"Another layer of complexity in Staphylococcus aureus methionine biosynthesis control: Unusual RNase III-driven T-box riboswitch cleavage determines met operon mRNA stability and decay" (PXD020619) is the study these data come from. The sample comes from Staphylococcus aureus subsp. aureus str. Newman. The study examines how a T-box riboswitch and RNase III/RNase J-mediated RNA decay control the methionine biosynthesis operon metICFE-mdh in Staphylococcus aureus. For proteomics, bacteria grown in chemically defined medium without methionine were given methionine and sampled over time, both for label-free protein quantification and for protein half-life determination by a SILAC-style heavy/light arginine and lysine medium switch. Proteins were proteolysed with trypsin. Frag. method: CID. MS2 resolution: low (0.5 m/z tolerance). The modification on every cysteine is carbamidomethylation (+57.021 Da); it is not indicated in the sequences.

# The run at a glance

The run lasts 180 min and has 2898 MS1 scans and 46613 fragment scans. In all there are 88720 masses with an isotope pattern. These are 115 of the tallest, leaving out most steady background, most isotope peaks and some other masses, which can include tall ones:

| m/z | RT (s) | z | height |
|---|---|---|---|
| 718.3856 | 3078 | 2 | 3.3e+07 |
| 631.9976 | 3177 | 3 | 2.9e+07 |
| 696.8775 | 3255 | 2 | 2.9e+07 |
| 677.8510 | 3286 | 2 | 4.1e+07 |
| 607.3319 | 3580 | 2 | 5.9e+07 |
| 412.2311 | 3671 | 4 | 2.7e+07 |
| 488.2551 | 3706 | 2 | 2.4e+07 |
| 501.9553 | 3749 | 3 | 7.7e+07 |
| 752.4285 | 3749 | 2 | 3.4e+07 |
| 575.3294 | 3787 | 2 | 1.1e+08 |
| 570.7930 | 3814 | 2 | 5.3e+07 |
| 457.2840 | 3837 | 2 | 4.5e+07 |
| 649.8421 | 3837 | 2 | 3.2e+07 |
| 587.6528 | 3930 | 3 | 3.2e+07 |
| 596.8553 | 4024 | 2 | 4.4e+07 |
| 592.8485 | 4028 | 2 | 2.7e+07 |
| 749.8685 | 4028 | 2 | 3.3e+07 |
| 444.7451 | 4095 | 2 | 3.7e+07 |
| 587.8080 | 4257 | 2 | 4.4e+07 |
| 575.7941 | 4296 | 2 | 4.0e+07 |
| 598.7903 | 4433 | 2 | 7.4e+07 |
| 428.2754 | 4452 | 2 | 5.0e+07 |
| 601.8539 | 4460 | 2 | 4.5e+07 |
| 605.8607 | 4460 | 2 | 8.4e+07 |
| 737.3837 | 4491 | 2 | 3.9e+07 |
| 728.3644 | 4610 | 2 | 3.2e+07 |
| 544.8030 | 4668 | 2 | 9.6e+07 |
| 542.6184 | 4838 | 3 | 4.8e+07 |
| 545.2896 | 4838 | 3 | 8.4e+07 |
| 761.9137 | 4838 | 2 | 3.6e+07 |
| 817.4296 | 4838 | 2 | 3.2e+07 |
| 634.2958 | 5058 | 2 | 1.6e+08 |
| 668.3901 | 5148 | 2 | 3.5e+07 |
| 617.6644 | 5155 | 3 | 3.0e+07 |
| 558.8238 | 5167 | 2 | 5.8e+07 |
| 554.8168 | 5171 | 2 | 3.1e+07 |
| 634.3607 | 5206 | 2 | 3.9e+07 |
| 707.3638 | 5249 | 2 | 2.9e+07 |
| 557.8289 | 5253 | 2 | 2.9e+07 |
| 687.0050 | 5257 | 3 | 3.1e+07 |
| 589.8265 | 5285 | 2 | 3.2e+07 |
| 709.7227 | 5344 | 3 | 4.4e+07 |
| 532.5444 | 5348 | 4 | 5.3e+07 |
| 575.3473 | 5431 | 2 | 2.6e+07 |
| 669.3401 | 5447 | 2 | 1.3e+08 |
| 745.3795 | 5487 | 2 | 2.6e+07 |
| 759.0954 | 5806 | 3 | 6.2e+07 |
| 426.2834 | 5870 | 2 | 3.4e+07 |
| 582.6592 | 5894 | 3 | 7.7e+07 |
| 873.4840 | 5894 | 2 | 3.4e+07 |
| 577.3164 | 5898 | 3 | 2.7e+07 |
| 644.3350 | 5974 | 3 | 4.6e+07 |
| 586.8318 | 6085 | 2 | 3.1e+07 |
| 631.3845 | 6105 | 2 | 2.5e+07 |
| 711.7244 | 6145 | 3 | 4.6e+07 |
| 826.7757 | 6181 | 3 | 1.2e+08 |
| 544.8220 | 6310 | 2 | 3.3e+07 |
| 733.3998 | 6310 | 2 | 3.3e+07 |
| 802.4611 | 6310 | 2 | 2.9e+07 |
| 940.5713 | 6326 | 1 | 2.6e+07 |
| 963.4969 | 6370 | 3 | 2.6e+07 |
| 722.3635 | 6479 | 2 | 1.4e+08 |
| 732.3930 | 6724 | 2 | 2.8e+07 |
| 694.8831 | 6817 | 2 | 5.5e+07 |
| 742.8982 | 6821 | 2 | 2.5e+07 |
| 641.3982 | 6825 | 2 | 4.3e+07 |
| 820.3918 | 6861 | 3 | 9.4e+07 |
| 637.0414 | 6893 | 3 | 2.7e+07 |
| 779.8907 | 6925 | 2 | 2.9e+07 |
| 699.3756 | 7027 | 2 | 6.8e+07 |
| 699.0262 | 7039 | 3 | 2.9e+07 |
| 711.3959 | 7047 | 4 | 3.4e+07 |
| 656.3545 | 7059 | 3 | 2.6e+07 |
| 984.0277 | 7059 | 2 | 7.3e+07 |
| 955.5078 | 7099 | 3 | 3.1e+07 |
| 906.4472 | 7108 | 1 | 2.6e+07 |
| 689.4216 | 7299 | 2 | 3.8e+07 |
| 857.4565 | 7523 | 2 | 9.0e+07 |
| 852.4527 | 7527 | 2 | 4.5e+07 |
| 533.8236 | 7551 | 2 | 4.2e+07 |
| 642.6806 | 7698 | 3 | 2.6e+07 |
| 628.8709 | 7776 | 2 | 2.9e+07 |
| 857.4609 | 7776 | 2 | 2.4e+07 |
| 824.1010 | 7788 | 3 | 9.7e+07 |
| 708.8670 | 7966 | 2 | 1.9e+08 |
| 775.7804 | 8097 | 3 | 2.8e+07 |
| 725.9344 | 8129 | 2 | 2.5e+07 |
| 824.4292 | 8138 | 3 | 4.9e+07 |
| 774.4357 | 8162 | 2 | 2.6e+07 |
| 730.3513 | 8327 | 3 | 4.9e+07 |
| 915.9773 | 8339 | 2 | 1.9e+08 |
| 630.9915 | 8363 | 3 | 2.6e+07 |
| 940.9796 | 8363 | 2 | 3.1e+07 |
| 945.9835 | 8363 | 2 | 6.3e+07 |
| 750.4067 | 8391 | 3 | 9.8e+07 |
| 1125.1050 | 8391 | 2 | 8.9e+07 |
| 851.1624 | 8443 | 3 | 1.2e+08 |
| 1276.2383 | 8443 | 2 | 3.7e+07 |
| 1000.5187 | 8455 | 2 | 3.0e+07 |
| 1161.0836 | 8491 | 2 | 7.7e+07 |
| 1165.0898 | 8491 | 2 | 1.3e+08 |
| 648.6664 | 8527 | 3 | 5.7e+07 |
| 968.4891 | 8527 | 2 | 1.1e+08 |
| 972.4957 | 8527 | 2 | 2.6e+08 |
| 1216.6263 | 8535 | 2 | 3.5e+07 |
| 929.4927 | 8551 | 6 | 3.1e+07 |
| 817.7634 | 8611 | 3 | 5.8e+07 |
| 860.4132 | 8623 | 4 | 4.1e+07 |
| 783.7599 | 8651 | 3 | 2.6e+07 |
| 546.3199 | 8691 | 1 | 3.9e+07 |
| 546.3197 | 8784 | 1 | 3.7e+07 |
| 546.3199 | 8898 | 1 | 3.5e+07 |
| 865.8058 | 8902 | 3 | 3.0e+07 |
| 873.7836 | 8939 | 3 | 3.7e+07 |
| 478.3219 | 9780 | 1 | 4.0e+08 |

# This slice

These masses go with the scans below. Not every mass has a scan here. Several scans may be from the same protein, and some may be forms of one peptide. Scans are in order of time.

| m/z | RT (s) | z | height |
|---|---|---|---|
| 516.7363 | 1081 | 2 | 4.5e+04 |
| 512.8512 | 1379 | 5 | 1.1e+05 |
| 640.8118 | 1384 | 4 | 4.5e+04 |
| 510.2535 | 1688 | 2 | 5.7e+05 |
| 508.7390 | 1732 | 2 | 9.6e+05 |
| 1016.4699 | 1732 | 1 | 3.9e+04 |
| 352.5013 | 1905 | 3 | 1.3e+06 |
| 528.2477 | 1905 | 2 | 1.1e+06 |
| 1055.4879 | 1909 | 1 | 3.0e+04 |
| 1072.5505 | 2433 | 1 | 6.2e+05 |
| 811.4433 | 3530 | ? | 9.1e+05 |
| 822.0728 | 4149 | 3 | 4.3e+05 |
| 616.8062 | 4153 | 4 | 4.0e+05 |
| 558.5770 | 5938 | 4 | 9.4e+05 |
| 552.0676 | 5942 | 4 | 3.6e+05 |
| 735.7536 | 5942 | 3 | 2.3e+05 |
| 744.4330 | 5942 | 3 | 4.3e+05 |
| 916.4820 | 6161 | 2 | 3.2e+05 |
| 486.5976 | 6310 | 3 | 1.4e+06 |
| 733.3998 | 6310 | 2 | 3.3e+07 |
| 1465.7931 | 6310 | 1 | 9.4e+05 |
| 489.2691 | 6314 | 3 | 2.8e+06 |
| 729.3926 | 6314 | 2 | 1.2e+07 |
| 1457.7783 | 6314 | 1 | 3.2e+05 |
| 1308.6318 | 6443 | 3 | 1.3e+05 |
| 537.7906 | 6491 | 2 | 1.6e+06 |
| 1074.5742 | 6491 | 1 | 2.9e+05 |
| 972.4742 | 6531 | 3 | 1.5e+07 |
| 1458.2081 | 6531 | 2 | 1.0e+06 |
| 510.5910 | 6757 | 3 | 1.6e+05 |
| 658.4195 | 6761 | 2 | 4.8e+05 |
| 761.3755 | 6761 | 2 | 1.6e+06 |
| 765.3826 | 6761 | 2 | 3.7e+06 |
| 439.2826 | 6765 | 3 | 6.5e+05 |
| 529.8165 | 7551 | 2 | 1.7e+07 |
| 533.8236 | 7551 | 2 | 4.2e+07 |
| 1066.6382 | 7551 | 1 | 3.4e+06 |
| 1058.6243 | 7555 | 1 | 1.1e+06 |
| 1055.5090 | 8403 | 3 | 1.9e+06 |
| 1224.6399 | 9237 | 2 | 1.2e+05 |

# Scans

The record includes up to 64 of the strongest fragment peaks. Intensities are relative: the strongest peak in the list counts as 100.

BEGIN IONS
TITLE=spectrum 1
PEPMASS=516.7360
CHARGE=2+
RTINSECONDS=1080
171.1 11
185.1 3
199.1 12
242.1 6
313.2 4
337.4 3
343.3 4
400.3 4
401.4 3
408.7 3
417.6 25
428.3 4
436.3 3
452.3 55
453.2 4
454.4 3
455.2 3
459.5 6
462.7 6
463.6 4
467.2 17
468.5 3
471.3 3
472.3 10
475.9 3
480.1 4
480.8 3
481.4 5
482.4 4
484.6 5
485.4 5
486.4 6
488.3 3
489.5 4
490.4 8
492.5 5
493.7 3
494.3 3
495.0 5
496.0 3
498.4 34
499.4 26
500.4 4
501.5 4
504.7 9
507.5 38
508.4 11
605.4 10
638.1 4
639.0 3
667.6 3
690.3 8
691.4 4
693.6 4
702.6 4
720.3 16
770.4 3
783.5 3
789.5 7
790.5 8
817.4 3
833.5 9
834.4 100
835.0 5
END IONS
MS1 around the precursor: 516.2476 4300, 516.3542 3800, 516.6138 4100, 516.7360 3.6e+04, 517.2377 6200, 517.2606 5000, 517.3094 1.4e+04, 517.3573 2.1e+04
Call: VVNDDM(+15.99)TGR(+10.01) 0.99
Labelled peaks: 834.4 y7, 507.5 precursor-H2O 2+, 417.6 y7 2+, 467.2 y8 2+, 720.3 y6, 199.1 b2, 171.1 a2, 605.4 y5, 472.3 y4-H2O, 690.3 b6, 242.1 y2, 343.3 y3, 313.2 b3, 428.3 b4, 691.4 b6 iso1, 185.1 y1

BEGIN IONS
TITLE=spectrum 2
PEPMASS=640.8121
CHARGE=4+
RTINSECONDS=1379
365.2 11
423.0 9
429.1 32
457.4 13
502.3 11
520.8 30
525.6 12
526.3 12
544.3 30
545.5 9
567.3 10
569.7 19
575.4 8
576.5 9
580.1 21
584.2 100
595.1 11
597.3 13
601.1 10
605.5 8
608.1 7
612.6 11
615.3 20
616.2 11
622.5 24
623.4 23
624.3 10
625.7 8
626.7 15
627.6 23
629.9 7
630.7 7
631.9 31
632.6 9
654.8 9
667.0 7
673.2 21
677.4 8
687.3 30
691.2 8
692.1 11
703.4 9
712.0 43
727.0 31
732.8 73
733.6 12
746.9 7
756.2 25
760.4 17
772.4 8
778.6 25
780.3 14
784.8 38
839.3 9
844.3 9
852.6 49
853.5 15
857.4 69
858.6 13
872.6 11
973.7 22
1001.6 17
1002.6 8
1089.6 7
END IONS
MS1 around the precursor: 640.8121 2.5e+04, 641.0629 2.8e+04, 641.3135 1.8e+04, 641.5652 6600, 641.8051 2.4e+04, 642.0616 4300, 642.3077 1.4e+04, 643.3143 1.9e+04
Call: GGIHHITGVEHNEEGK(+8.01)PSESASNR(+10.01) 0.99
Labelled peaks: 732.8 y20 3+, 857.4 y8, 852.6 b16 2+, 712.0 y13 2+, 784.8 b15 2+, 520.8 y14 3+, 544.3 y5, 687.3 y19 3+, 756.2 b14 2+, 973.7 y18 2+, 673.2 y6 or b19 3+, 615.3 b6, 760.4 y7, 1001.6 b10, 780.3 y14 2+, 457.4 y4, 858.6 y8 iso1, 365.2 b4, 872.6 b9, 502.3 b5, 654.8 y12 2+, 545.5 y5 iso1, 1002.6 b10 iso1, 746.9 b14-H2O 2+, 1089.6 y20-H2O 2+

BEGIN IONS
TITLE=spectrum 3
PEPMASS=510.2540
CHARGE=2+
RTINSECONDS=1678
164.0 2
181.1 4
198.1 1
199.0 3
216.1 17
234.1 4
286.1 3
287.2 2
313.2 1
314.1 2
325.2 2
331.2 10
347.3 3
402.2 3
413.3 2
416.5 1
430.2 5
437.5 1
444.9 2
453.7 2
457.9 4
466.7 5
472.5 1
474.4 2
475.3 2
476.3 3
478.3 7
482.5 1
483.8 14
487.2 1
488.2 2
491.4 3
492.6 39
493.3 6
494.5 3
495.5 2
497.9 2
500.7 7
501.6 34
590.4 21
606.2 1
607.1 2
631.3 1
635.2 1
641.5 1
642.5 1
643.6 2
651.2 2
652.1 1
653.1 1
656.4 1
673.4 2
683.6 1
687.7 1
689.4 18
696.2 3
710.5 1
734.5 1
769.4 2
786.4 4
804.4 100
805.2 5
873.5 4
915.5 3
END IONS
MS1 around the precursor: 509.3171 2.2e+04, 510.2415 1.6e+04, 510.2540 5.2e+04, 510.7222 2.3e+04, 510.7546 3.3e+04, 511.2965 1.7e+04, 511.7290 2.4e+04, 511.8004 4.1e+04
Call: SQDVNELSK 0.99
Labelled peaks: 804.4 y7, 501.6 precursor-H2O 2+, 590.4 y5, 689.4 y6, 216.1 b2, 331.2 b3, 430.2 b4, 466.7 y8 2+, 234.1 y2, 873.5 b8, 402.2 a4, 476.3 y4, 347.3 y3, 199.0 b2-NH3, 915.5 y8-NH3, 314.1 b3-NH3, 673.4 b6

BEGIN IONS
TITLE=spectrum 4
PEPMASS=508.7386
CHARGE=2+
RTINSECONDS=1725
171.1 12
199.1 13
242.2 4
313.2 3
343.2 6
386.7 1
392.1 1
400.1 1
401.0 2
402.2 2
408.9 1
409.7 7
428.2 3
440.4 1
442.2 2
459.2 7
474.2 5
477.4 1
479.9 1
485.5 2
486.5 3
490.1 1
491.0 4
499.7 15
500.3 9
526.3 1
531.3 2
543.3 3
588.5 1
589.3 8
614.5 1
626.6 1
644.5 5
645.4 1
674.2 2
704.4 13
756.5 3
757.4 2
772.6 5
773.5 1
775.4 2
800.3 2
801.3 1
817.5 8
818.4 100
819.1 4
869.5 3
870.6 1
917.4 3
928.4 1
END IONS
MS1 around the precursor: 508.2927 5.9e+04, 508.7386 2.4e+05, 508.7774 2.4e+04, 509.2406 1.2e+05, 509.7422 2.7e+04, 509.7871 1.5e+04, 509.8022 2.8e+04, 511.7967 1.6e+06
Compared with scan 1, this peptide measures about 15.99 Da lighter. Recurring here: that scan's b2, b3, b4, y2 and y3. Moved by the same mass, divided by the ion's charge: scan 1's b6 to 674.2, y5 to 589.3, y6 to 704.4, y7 to 818.4, y7 2+ to 409.7.
Call: VVNDDMTGR(+10.01) 0.99
Labelled peaks: 818.4 y7, 499.7 precursor-H2O 2+, 199.1 b2, 704.4 y6, 171.1 a2, 589.3 y5, 459.2 y8 2+, 409.7 y7 2+, 343.2 y3, 474.2 y4, 242.2 y2, 917.4 y8, 428.2 b4, 543.3 b5, 313.2 b3, 674.2 b6

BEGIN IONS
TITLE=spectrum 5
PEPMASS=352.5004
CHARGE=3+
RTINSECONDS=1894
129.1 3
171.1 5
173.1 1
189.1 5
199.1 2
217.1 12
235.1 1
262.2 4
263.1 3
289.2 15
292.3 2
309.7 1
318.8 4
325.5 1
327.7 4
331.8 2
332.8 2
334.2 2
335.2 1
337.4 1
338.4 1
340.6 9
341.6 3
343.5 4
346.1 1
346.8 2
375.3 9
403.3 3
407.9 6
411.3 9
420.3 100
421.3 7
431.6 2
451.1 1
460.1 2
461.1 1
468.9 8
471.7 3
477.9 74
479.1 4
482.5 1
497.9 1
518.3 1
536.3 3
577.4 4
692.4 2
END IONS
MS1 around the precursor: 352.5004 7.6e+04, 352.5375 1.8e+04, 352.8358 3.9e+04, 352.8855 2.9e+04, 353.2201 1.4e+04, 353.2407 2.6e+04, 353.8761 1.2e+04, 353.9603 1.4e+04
Call: TDFDGVEHK(+8.01) 0.99
Labelled peaks: 420.3 y7 2+, 477.9 y8 2+, 289.2 y5 2+, 217.1 b2, 411.3 y7-H2O 2+, 468.9 y8-H2O 2+, 189.1 a2, 577.4 y5, 479.1 b4, 403.3 y3-H2O, 536.3 b5, 292.3 y2, 692.4 y6

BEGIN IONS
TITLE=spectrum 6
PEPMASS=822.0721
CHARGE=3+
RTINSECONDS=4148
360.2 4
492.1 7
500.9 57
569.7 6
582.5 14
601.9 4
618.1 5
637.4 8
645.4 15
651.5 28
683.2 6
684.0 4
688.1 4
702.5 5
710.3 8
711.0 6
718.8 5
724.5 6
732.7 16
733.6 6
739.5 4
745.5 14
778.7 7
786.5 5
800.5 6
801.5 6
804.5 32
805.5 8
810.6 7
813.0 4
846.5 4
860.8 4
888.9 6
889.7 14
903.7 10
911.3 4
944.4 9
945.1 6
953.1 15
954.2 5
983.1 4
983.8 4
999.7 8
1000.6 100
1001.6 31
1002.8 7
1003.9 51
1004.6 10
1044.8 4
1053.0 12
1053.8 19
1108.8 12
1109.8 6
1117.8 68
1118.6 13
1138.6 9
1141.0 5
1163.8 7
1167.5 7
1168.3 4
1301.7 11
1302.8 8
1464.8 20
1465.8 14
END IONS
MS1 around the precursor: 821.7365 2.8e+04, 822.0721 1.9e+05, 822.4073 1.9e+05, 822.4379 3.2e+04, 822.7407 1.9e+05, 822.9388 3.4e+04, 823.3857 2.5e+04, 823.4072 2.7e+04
Call: MVEVTQGAHANYYPGNPPLHLR 0.90
Labelled peaks: 1000.6 y9, 1117.8 y20 2+, 500.9 y9 2+, 1003.9 y18 2+, 1001.6 y9 iso1, 651.5 b12 2+, 1464.8 b13, 953.1 y17 2+, 1465.8 b13 iso1, 582.5 y10 2+, 745.5 b7, 1053.0 y19 2+, 1108.8 y20-H2O 2+, 1301.7 b12, 903.7 y8, 1138.6 b11, 1302.8 b12 iso1, 1163.8 y10, 888.9 y16 2+, 360.2 b3, 846.5 y7, 860.8 y15 2+

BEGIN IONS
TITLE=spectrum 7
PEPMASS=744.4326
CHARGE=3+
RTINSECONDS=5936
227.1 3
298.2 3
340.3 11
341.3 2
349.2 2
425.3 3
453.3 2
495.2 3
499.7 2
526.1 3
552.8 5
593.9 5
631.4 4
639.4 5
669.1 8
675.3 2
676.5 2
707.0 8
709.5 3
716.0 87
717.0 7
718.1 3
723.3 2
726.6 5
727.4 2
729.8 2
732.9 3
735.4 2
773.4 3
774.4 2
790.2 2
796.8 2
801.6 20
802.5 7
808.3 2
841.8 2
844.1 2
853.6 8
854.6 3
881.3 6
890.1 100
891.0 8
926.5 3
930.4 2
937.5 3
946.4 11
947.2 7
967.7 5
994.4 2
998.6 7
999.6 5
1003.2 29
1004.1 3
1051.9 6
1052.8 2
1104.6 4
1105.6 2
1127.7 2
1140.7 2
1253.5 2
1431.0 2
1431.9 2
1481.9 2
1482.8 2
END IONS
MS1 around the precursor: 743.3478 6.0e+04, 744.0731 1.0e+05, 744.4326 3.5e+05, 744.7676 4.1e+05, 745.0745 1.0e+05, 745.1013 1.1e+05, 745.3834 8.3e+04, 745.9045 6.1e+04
Call: ILLIPK(+8.01)DPNDDK(+8.01)DVIVEIR(+10.01) 0.99
Labelled peaks: 890.1 y15 2+, 716.0 y12 2+, 1003.2 y17 2+, 801.6 b7, 340.3 b3, 946.4 y16 2+, 802.5 b7 iso1, 967.7 b17 2+, 639.4 y5, 552.8 y9 2+, 1104.6 y9, 298.2 y2, 773.4 y13 2+, 227.1 b2, 937.5 y16-H2O 2+, 1127.7 b10, 453.3 b4, 1105.6 y9 iso1

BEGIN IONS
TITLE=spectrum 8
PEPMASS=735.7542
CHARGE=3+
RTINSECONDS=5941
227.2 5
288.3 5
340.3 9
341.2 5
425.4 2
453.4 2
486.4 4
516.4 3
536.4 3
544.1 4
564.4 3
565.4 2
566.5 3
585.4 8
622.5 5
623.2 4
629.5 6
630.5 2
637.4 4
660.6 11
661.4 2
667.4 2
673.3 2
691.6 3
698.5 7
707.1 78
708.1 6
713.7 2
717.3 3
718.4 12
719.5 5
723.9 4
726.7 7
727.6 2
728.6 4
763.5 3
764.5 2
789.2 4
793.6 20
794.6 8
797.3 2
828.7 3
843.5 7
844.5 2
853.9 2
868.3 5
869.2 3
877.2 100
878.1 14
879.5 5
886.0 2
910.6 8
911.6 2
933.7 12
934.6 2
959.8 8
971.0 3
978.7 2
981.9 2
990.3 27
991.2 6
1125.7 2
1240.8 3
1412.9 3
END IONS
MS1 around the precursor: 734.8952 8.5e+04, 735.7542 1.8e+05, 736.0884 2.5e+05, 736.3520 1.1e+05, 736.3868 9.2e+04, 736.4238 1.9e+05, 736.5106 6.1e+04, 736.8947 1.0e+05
Relative to scan 7, the neutral mass is about 26.04 Da lighter. Recurring here: that scan's b2, b3 and b4. Shifted by that mass, divided by the ion's charge: that scan's y15 2+ to 877.2, y16 2+ to 933.7, y17 2+ to 990.3.
Call: ILLIPKDPNDDKDVIVEIR 0.99
Labelled peaks: 877.2 y15 2+, 707.1 y12 2+, 990.3 y17 2+, 793.6 b7, 933.7 y16 2+, 660.6 b6-H2O or y17 3+, 340.3 b3, 794.6 b7 iso1, 843.5 y7, 629.5 y5, 288.3 y2, 227.2 b2, 486.4 y8 2+, 728.6 y6, 789.2 b14 2+, 516.4 y4, 1412.9 y12, 425.4 a4, 844.5 y7 iso1, 630.5 y5 iso1, 453.4 b4

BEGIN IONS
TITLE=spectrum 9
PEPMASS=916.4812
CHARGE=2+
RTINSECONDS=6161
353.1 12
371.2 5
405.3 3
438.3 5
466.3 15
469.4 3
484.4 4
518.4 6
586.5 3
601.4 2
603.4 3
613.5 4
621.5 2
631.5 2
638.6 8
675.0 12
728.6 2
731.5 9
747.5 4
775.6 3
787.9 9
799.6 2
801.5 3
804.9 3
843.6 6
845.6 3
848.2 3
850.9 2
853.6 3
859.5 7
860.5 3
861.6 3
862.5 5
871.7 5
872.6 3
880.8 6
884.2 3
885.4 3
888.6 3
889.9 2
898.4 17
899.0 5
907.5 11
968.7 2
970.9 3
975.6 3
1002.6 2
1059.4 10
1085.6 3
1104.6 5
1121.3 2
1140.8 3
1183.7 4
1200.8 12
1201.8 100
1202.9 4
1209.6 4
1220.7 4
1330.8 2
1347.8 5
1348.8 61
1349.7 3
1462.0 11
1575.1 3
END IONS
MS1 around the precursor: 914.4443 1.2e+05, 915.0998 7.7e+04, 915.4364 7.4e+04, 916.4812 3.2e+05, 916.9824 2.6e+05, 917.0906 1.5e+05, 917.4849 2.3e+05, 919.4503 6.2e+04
Call: no confident match

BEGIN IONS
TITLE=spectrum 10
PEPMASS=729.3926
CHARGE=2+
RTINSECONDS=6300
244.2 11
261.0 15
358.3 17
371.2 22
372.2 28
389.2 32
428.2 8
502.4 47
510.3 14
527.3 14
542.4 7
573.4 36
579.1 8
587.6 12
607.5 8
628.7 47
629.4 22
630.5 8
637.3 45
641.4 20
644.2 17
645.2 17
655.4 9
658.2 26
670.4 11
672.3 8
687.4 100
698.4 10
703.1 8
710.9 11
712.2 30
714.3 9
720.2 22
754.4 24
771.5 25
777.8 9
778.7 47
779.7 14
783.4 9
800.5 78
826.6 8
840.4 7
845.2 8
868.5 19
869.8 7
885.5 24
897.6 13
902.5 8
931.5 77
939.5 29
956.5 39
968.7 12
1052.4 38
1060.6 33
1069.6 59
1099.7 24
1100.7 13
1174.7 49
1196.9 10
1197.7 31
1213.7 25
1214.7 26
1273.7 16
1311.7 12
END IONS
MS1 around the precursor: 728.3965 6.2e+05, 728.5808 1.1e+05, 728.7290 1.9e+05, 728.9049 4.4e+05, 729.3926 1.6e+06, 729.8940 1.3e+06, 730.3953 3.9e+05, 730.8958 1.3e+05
Call: LAVNEMLNAIQNK 0.99
Labelled peaks: 687.4 y6, 800.5 y7, 931.5 y8, 1069.6 b10, 1174.7 y10, 502.4 y4, 637.3 y11 2+, 956.5 b9, 573.4 y5, 1060.6 y9, 389.2 y3, 1197.7 b11, 939.5 b9-NH3, 372.2 y3-NH3, 658.2 b6, 771.5 b7, 885.5 b8, 754.4 b7-NH3, 371.2 y3-H2O, 641.4 b6-NH3, 868.5 b8-NH3, 1273.7 y11, 527.3 b5, 510.3 b5-NH3, 1311.7 b12, 670.4 y6-NH3, 244.2 y2-NH3, 579.1 y10-H2O 2+

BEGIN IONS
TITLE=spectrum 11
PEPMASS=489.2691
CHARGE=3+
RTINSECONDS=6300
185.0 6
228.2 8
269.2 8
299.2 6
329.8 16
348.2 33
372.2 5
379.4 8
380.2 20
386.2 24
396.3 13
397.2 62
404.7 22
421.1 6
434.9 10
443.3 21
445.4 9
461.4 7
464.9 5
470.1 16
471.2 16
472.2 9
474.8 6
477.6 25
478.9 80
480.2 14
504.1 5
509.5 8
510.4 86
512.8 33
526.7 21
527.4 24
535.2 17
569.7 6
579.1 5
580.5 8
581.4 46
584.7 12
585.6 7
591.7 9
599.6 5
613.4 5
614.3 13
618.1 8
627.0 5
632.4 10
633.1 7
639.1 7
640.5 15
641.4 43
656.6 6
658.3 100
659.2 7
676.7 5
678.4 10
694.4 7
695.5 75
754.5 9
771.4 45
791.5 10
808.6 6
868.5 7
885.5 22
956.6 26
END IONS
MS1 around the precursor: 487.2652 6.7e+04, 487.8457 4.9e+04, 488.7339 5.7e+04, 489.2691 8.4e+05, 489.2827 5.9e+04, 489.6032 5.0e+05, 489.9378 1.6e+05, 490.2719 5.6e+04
Compared with scan 10, the neutral mass is about 8.01 Da heavier. The peaks in common include scan 10's b5, b6, b7, b8 and b9. Moved by the same mass: scan 10's y3 to 397.2, y4 to 510.4, y5 to 581.4, y6 to 695.5, y7 to 808.6.
Call: LAVNEMLNAIQNK(+8.01) 0.99
Labelled peaks: 658.3 b6, 510.4 y4, 478.9 b9 2+, 695.5 y6, 397.2 y3, 581.4 y5, 771.4 b7, 641.4 y11 2+, 348.2 y6 2+, 956.6 b9, 527.4 b5, 386.2 b7 2+, 885.5 b8, 404.7 y7 2+, 443.3 b8 2+, 380.2 b4-H2O or y3-NH3, 535.2 b10 2+ or y9 2+, 329.8 b6 2+, 632.4 y11-H2O 2+, 791.5 y7-NH3, 591.7 y10 2+, 269.2 y2, 659.2 b6 iso1, 808.6 y7, 185.0 b2

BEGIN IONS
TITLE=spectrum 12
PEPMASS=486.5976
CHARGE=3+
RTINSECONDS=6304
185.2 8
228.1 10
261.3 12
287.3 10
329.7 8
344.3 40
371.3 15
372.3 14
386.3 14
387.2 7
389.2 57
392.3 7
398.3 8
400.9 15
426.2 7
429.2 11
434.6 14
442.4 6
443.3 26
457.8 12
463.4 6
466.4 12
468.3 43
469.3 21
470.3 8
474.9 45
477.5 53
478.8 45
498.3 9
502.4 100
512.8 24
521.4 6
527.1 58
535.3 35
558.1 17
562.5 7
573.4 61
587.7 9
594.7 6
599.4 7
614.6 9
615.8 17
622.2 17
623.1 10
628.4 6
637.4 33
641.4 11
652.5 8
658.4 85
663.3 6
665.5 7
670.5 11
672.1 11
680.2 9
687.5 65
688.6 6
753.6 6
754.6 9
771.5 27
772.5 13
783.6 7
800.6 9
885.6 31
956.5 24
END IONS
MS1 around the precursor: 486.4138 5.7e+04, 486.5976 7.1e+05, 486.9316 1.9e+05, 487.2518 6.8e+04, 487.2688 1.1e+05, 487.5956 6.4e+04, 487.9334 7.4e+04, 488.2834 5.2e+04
The same neutral mass as scan 10, at another charge and at about the same time. The peaks in common include that scan's b8, b9, y3, y4, y5, y6, y7 and y11 2+.
Call: LAVNEMLNAIQNK 0.99
Labelled peaks: 502.4 y4, 658.4 b6, 687.5 y6, 573.4 y5, 389.2 y3, 478.8 b9 2+, 344.3 y6 2+, 535.3 b10 2+, 637.4 y11 2+, 885.6 b8, 771.5 b7, 443.3 b8 2+, 956.5 b9, 371.3 y3-H2O, 400.9 y7 2+, 386.3 b7 2+, 772.5 b7 iso1, 261.3 y2, 466.4 y8 2+, 287.3 y5 2+, 800.6 y7, 587.7 y10 2+, 329.7 b6 2+, 185.2 b2, 398.3 b4, 599.4 b11 2+, 783.6 y7-NH3, 628.4 y11-H2O 2+, 688.6 y6 iso1

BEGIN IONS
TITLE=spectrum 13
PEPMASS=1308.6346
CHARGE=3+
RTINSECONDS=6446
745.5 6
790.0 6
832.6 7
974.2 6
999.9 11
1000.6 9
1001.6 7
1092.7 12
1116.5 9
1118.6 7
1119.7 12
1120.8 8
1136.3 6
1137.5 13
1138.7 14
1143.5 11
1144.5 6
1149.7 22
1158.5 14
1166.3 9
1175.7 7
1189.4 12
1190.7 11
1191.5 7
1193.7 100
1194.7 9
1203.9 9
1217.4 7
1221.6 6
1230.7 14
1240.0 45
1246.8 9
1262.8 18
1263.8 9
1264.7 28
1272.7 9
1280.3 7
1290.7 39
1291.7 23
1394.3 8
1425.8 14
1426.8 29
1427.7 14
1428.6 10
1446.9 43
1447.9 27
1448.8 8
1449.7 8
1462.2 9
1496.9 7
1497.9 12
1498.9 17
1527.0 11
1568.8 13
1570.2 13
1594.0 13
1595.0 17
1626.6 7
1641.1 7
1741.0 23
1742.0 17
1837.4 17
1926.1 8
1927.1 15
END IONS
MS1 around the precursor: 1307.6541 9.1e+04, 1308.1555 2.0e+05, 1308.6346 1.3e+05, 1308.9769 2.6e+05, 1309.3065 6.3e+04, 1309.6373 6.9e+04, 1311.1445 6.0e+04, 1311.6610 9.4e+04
Call: SQDVNELSK(+8.01)QPTPDK(+8.01)AEDNAFFPSPYSLSQYTAPK(+8.01) 0.90
Labelled peaks: 1240.0 b22 2+, 1446.9 y13, 1447.9 y13 iso1, 1741.0 y15, 1262.8 y11, 1742.0 y15 iso1, 1230.7 b22-H2O 2+, 1137.5 b10, 1594.0 y14, 1570.2 y28 2+, 1189.4 y21 2+, 1119.7 b10-H2O, 1092.7 b20 2+, 1166.3 b21 2+, 1246.8 y22 2+, 1263.8 y11 iso1, 1394.3 y25 2+, 1120.8 b10-H2O iso1, 1926.1 y17, 1626.6 y29 2+

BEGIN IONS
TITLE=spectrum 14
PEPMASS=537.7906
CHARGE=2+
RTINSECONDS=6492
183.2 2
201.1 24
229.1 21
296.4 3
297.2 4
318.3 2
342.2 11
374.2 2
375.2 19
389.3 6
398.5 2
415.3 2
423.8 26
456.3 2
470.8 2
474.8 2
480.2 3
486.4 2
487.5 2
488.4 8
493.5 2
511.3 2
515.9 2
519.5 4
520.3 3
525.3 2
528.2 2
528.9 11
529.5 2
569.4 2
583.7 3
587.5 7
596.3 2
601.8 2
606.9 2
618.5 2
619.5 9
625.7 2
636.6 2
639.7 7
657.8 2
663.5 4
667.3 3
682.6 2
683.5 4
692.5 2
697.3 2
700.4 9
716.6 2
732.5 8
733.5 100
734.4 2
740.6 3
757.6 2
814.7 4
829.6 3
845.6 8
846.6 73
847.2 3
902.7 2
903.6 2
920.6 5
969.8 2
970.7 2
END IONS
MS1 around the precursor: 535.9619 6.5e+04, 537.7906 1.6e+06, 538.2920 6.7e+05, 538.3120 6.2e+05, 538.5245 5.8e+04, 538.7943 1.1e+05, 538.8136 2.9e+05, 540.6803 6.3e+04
Call: DLINMIGYK(+8.01) 0.99
Labelled peaks: 733.5 y6, 846.6 y7, 423.8 y7 2+, 201.1 a2, 229.1 b2, 375.2 y3, 342.2 b3, 528.9 precursor-H2O 2+, 700.4 b6, 619.5 y5, 488.4 y4, 587.5 b5, 920.6 b8, 683.5 b6-NH3, 456.3 b4, 757.6 b7, 903.6 b8-NH3, 318.3 y2, 734.4 y6 iso1

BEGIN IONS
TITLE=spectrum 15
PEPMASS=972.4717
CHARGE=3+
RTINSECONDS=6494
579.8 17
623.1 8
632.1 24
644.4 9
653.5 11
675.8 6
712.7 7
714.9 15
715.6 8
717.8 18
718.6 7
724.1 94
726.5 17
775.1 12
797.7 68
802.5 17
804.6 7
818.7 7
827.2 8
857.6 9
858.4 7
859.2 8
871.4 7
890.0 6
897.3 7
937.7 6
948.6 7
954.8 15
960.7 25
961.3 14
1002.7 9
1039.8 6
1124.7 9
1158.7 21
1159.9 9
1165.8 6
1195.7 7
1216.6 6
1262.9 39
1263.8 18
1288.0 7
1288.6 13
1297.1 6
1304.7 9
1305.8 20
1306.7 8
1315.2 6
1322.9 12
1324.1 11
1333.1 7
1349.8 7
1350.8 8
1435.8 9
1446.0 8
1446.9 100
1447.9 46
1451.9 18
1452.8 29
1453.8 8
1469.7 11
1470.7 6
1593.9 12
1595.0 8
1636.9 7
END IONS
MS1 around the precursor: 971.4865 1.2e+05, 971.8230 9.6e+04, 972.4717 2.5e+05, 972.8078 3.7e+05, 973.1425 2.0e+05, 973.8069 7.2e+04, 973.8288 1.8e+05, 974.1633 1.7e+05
Against scan 13, the neutral mass is about 1008.49 Da lighter. Shared peaks include that scan's y11, y13 and y14.
Call: QPTPDK(+8.01)AEDNAFFPSPYSLSQYTAPK(+8.01) 0.90
Labelled peaks: 1446.9 y13, 724.1 y13 2+, 797.7 y14 2+, 1447.9 y13 iso1, 1262.9 y11, 632.1 y11 2+, 1158.7 b11-NH3, 1305.8 b12-NH3, 1263.8 y11 iso1, 726.5 b13-H2O 2+, 802.5 y7, 954.8 y17-H2O 2+, 1593.9 y14, 1322.9 b12, 775.1 b14-H2O 2+, 1469.7 b13, 1304.7 b12-H2O, 1159.9 b11-NH3 iso1, 1002.7 y9, 857.6 b8-H2O, 1306.7 b12-NH3 iso1, 715.6 y6, 1595.0 y14 iso1, 1349.8 y12, 1636.9 b15-NH3, 871.4 y15 2+, 818.7 b15-H2O 2+, 948.6 b17-H2O 2+, 1297.1 b23 2+, 1470.7 b13 iso1, 1165.8 y10

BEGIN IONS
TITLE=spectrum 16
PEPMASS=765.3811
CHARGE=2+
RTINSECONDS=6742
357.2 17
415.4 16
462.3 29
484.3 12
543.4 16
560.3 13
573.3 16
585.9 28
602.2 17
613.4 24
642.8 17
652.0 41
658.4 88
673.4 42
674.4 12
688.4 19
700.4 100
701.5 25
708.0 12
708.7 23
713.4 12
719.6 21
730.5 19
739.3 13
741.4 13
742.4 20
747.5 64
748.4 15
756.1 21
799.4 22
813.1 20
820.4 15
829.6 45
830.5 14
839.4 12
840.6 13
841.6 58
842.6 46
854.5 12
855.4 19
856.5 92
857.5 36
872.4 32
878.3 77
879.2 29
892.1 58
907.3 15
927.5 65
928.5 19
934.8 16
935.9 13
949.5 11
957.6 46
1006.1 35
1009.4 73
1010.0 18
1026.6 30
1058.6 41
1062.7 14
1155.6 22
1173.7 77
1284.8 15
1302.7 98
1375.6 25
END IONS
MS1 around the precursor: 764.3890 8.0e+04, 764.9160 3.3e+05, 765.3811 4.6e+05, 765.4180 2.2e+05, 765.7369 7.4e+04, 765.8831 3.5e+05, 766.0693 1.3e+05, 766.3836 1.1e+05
Call: NLEDTDAIDQFIK(+8.01) 0.99
Labelled peaks: 1302.7 y11, 658.4 y5, 1173.7 y10, 842.6 y7, 957.6 y8, 1058.6 y9, 652.0 y11 2+, 872.4 b8, 1375.6 b12, 708.7 y12 2+, 1155.6 y10-H2O, 742.4 b7-NH3, 688.4 b6, 855.4 b8-NH3, 357.2 b3, 573.3 b5, 415.4 y3, 543.4 y4, 741.4 b7-H2O, 854.5 b8-H2O

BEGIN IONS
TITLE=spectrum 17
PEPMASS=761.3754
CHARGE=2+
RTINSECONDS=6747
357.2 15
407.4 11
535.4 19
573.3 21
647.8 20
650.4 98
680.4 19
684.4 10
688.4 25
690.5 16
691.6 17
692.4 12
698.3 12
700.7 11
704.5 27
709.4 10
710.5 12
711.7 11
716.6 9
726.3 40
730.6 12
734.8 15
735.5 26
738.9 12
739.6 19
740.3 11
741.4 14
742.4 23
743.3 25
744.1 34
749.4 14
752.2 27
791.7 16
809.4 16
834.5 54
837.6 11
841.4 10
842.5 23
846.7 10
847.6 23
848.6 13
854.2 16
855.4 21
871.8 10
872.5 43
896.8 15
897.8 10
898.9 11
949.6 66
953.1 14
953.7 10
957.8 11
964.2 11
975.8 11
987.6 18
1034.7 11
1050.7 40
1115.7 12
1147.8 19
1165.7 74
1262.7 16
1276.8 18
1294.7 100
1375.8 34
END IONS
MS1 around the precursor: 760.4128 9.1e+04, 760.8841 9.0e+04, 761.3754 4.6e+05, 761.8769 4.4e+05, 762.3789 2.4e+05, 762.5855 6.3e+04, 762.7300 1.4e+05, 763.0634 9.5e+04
Against scan 16, this peptide measures about 8.01 Da lighter. Recurring here: scan 16's b3, b5, b6, b8 and b12. Shifted by that mass: that scan's y3 to 407.4, y4 to 535.4, y5 to 650.4, y7 to 834.5, y8 to 949.6.
Call: NLEDTDAIDQFIK 0.99
Labelled peaks: 1294.7 y11, 650.4 y5, 1165.7 y10, 949.6 y8, 834.5 y7, 872.5 b8, 1050.7 y9, 1375.8 b12, 704.5 y12 2+, 688.4 b6, 742.4 b7-NH3, 573.3 b5, 855.4 b8-NH3, 535.4 y4, 987.6 b9, 1262.7 b11, 357.2 b3, 741.4 b7-H2O, 1115.7 b10, 407.4 y3

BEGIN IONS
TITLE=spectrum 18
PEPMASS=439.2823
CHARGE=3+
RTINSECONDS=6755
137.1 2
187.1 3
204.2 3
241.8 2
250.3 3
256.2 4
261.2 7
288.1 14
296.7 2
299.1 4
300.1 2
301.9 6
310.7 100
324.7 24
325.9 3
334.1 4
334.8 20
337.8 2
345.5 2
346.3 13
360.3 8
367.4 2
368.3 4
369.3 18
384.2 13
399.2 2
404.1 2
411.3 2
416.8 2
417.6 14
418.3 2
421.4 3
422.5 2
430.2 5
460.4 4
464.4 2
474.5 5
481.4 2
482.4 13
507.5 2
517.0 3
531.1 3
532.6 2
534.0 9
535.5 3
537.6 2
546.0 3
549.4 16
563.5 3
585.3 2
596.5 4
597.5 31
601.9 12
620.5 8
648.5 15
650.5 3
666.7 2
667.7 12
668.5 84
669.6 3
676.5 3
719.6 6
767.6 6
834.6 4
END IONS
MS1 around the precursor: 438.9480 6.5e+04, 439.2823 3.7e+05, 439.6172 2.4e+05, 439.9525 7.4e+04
Call: LK(+8.01)WLVADLLTK(+8.01) 0.99
Labelled peaks: 668.5 y6, 597.5 y5, 324.7 b5 2+, 334.8 y6 2+, 369.3 y3, 549.4 b4, 648.5 b5, 417.6 b7 2+, 384.2 y7 2+, 482.4 y4, 601.9 y10 2+, 534.0 y9 2+, 360.3 b6 2+, 767.6 y7, 719.6 b6, 474.5 b8 2+, 256.2 y2, 834.6 b7, 669.6 y6 iso1, 650.5 y6-H2O, 250.3 b2, 531.1 b9 2+, 464.4 y4-H2O

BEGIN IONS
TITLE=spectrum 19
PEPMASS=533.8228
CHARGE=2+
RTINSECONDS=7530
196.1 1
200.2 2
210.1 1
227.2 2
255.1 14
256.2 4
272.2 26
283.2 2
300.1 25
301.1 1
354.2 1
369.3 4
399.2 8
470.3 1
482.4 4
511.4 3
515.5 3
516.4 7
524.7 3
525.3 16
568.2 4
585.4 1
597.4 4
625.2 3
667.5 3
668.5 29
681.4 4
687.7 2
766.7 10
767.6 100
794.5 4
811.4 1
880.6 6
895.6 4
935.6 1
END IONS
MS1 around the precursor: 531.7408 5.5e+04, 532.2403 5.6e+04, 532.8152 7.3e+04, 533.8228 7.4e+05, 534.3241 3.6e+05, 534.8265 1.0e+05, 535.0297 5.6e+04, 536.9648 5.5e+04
Relative to scan 18, the neutral mass is about 249.19 Da lighter. Recurring here: scan 18's y2, y3, y4, y5, y6 and y7. Moved by the same mass: that scan's b4 to 300.1 (b2 here), b5 to 399.2 (b3 here), b6 to 470.3 (b4 here), b7 to 585.4 (b5 here).
Call: WLVADLLTK(+8.01) 0.99
Labelled peaks: 767.6 y7, 668.5 y6, 272.2 a2, 300.1 b2, 399.2 b3, 880.6 y8, 482.4 y4, 597.4 y5, 681.4 b6-NH3, 794.5 b7-NH3, 256.2 y2, 369.3 y3, 568.2 b5-NH3, 283.2 b2-NH3, 585.4 b5, 811.4 b7, 470.3 b4

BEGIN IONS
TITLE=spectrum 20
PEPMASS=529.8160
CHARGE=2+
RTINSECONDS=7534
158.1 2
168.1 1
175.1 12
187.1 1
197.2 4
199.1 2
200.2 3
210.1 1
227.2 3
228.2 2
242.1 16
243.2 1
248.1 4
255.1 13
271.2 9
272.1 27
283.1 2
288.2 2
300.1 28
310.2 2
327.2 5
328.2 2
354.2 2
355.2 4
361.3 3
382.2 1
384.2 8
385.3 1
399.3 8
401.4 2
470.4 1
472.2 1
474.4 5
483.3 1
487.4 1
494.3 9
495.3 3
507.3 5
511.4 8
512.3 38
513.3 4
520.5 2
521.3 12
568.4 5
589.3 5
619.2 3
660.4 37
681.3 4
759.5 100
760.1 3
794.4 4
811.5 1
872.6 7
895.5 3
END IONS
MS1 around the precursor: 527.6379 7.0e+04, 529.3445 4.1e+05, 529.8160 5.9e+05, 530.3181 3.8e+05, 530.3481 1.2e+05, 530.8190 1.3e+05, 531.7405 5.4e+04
Compared with scan 19, the neutral mass is about 8.01 Da lighter. The peaks in common include that scan's b2, b3 and b7. Shifted by that mass: that scan's y2 to 248.1, y3 to 361.3, y4 to 474.4, y5 to 589.3, y6 to 660.4.
Call: WLVADLLTK 0.99
Labelled peaks: 759.5 y7, 660.4 y6, 300.1 b2, 272.1 a2, 399.3 b3, 872.6 y8, 474.4 y4, 589.3 y5, 794.4 b7-NH3, 248.1 y2, 681.3 b6-NH3, 361.3 y3, 895.5 b8-NH3, 283.1 b2-NH3, 811.5 b7

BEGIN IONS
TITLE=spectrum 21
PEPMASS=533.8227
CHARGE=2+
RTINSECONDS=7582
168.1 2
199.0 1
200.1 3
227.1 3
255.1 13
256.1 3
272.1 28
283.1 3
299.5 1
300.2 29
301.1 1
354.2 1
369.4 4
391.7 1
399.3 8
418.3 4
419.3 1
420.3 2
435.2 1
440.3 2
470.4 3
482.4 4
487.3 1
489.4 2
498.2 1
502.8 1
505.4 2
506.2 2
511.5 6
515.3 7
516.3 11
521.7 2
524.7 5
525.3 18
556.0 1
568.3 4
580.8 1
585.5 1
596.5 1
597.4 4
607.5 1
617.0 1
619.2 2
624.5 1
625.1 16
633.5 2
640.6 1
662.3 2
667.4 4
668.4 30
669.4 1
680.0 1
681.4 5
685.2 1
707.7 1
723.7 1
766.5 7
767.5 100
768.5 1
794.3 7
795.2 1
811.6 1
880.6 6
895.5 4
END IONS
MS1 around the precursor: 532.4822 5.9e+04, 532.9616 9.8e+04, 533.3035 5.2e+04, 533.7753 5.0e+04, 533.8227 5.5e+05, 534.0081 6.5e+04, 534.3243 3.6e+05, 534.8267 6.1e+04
The same precursor as scan 19. Shared peaks include scan 19's b3, b4, y3, y4, y5, y6, y7 and y8.
Call: WLVADLLTK(+8.01) 0.99
Labelled peaks: 767.5 y7, 668.4 y6, 300.2 b2, 272.1 a2, 399.3 b3, 880.6 y8, 681.4 b6-NH3, 597.4 y5, 482.4 y4, 568.3 b5-NH3, 369.4 y3, 895.5 b8-NH3, 470.4 b4, 669.4 y6 iso1, 768.5 y7 iso1

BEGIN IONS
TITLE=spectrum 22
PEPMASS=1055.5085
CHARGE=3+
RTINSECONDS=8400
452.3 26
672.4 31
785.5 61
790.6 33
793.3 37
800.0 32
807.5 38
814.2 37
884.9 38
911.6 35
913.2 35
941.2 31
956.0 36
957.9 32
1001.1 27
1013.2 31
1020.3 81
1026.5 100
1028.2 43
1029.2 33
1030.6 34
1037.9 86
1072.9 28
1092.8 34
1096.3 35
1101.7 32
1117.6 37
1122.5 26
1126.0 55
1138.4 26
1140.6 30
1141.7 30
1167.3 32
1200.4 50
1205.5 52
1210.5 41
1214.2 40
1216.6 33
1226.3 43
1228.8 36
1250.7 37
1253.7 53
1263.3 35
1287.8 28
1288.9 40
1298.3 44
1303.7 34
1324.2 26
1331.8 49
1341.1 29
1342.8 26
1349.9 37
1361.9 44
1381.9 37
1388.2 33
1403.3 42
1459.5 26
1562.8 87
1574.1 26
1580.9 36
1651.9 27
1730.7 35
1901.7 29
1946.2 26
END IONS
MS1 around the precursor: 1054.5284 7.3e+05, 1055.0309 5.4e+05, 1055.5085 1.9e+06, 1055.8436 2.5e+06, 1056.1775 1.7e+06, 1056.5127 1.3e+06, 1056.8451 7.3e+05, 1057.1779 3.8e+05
Call: SPLEGYSVCVFPDSLDEGANIEIGYLPGR(+10.01) 0.80 / something unlisted 0.20
Labelled peaks: 785.5 y7, 1126.0 b21 2+, 814.2 y15 2+, 672.4 y6, 1341.1 y24 2+, 1651.9 b15, 452.3 y4

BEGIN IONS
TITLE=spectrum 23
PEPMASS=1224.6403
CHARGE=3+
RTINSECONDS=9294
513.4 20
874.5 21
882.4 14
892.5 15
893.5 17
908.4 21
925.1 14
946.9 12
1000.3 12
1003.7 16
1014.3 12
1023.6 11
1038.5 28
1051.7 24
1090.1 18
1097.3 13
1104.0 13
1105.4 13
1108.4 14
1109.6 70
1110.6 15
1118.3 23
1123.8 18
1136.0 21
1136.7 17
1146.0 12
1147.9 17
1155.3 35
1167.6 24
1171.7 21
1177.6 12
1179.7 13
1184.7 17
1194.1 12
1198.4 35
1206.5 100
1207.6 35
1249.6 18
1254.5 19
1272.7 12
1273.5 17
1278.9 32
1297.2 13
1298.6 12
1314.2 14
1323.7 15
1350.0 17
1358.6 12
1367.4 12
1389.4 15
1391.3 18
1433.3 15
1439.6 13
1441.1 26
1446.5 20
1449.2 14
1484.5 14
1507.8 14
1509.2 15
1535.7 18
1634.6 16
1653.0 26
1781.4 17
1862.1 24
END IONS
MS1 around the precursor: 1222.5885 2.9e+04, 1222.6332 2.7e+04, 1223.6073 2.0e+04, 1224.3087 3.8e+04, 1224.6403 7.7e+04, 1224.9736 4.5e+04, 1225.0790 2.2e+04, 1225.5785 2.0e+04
Call: IHTSTATVAVLPEVEDVEIEIRNEDLKIDTYR via the M+3 peak 0.60 / something unlisted 0.40
Labelled peaks: 908.4 y7, 1249.6 y10-NH3, 1535.7 y12, 1323.7 b24 2+, 882.4 b9, 946.9 b18 2+, 1023.6 y8

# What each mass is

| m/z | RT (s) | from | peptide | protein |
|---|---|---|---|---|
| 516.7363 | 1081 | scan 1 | VVNDDM(+15.99)TGR(+10.01) | hchA |
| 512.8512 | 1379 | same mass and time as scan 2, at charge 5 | GGIHHITGVEHNEEGK(+8.01)PSESASNR(+10.01) | porA |
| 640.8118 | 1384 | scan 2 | GGIHHITGVEHNEEGK(+8.01)PSESASNR(+10.01) | porA |
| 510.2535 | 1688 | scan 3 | SQDVNELSK | hchA |
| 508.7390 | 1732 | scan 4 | VVNDDMTGR(+10.01) | hchA |
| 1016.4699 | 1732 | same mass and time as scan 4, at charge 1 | VVNDDMTGR(+10.01) | hchA |
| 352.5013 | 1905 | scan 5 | TDFDGVEHK(+8.01) | hchA |
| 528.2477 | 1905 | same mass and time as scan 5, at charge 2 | TDFDGVEHK(+8.01) | hchA |
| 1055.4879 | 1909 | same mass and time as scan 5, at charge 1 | TDFDGVEHK(+8.01) | hchA |
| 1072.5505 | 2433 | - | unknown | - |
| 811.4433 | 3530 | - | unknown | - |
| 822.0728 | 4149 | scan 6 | MVEVTQGAHANYYPGNPPLHLR | a variant or close relative of cdr |
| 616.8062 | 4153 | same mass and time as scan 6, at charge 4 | MVEVTQGAHANYYPGNPPLHLR | a variant or close relative of cdr |
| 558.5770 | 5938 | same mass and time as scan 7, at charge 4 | ILLIPK(+8.01)DPNDDK(+8.01)DVIVEIR(+10.01) | prfA |
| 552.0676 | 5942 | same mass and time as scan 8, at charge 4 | ILLIPKDPNDDKDVIVEIR | prfA |
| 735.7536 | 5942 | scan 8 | ILLIPKDPNDDKDVIVEIR | prfA |
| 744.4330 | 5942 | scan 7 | ILLIPK(+8.01)DPNDDK(+8.01)DVIVEIR(+10.01) | prfA |
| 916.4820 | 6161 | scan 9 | unknown | - |
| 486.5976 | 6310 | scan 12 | LAVNEMLNAIQNK | hchA |
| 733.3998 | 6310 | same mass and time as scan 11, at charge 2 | LAVNEMLNAIQNK(+8.01) | hchA |
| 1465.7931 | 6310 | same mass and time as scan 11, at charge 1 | LAVNEMLNAIQNK(+8.01) | hchA |
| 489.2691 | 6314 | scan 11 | LAVNEMLNAIQNK(+8.01) | hchA |
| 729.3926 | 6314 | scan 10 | LAVNEMLNAIQNK | hchA |
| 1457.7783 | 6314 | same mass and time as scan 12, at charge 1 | LAVNEMLNAIQNK | hchA |
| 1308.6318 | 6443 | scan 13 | SQDVNELSK(+8.01)QPTPDK(+8.01)AEDNAFFPSPYSLSQYTAPK(+8.01) | hchA |
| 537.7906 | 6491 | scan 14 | DLINMIGYK(+8.01) | cdr |
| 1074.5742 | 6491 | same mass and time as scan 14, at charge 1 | DLINMIGYK(+8.01) | cdr |
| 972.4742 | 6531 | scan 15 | QPTPDK(+8.01)AEDNAFFPSPYSLSQYTAPK(+8.01) | hchA |
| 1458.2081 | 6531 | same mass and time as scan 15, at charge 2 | QPTPDK(+8.01)AEDNAFFPSPYSLSQYTAPK(+8.01) | hchA |
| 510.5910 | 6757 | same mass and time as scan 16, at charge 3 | NLEDTDAIDQFIK(+8.01) | cdr |
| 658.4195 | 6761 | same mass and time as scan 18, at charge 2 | LK(+8.01)WLVADLLTK(+8.01) | hchA |
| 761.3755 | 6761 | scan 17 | NLEDTDAIDQFIK | cdr |
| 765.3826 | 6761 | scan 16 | NLEDTDAIDQFIK(+8.01) | cdr |
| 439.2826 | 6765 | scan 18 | LK(+8.01)WLVADLLTK(+8.01) | hchA |
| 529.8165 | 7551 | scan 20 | WLVADLLTK | hchA |
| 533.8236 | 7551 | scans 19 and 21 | WLVADLLTK(+8.01) | hchA |
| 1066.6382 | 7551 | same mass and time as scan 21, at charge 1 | WLVADLLTK(+8.01) | hchA |
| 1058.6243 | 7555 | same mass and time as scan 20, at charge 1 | WLVADLLTK | hchA |
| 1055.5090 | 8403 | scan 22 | SPLEGYSVCVFPDSLDEGANIEIGYLPGR(+10.01) (uncertain) | hchA, if the peptide is right |
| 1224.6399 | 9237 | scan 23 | IHTSTATVAVLPEVEDVEIEIRNEDLKIDTYR via the M+3 peak (uncertain) | prfA, if the peptide is right |

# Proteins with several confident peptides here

- Scans 1, 3, 4, 5, 10, 11, 12, 13, 15, 18, 19, 20 and 21: 8 peptides of Protein/nucleic acid deglycase HchA (hchA, A6QEK3). These scans cover residues 2-45, 235-245, 250-258 and 280-292 of its 292 residues. Scan 22 may belong here too.
- Scans 6, 14, 16 and 17: 3 peptides of Coenzyme A disulfide reductase (cdr, A6QFI1) or of its close relatives.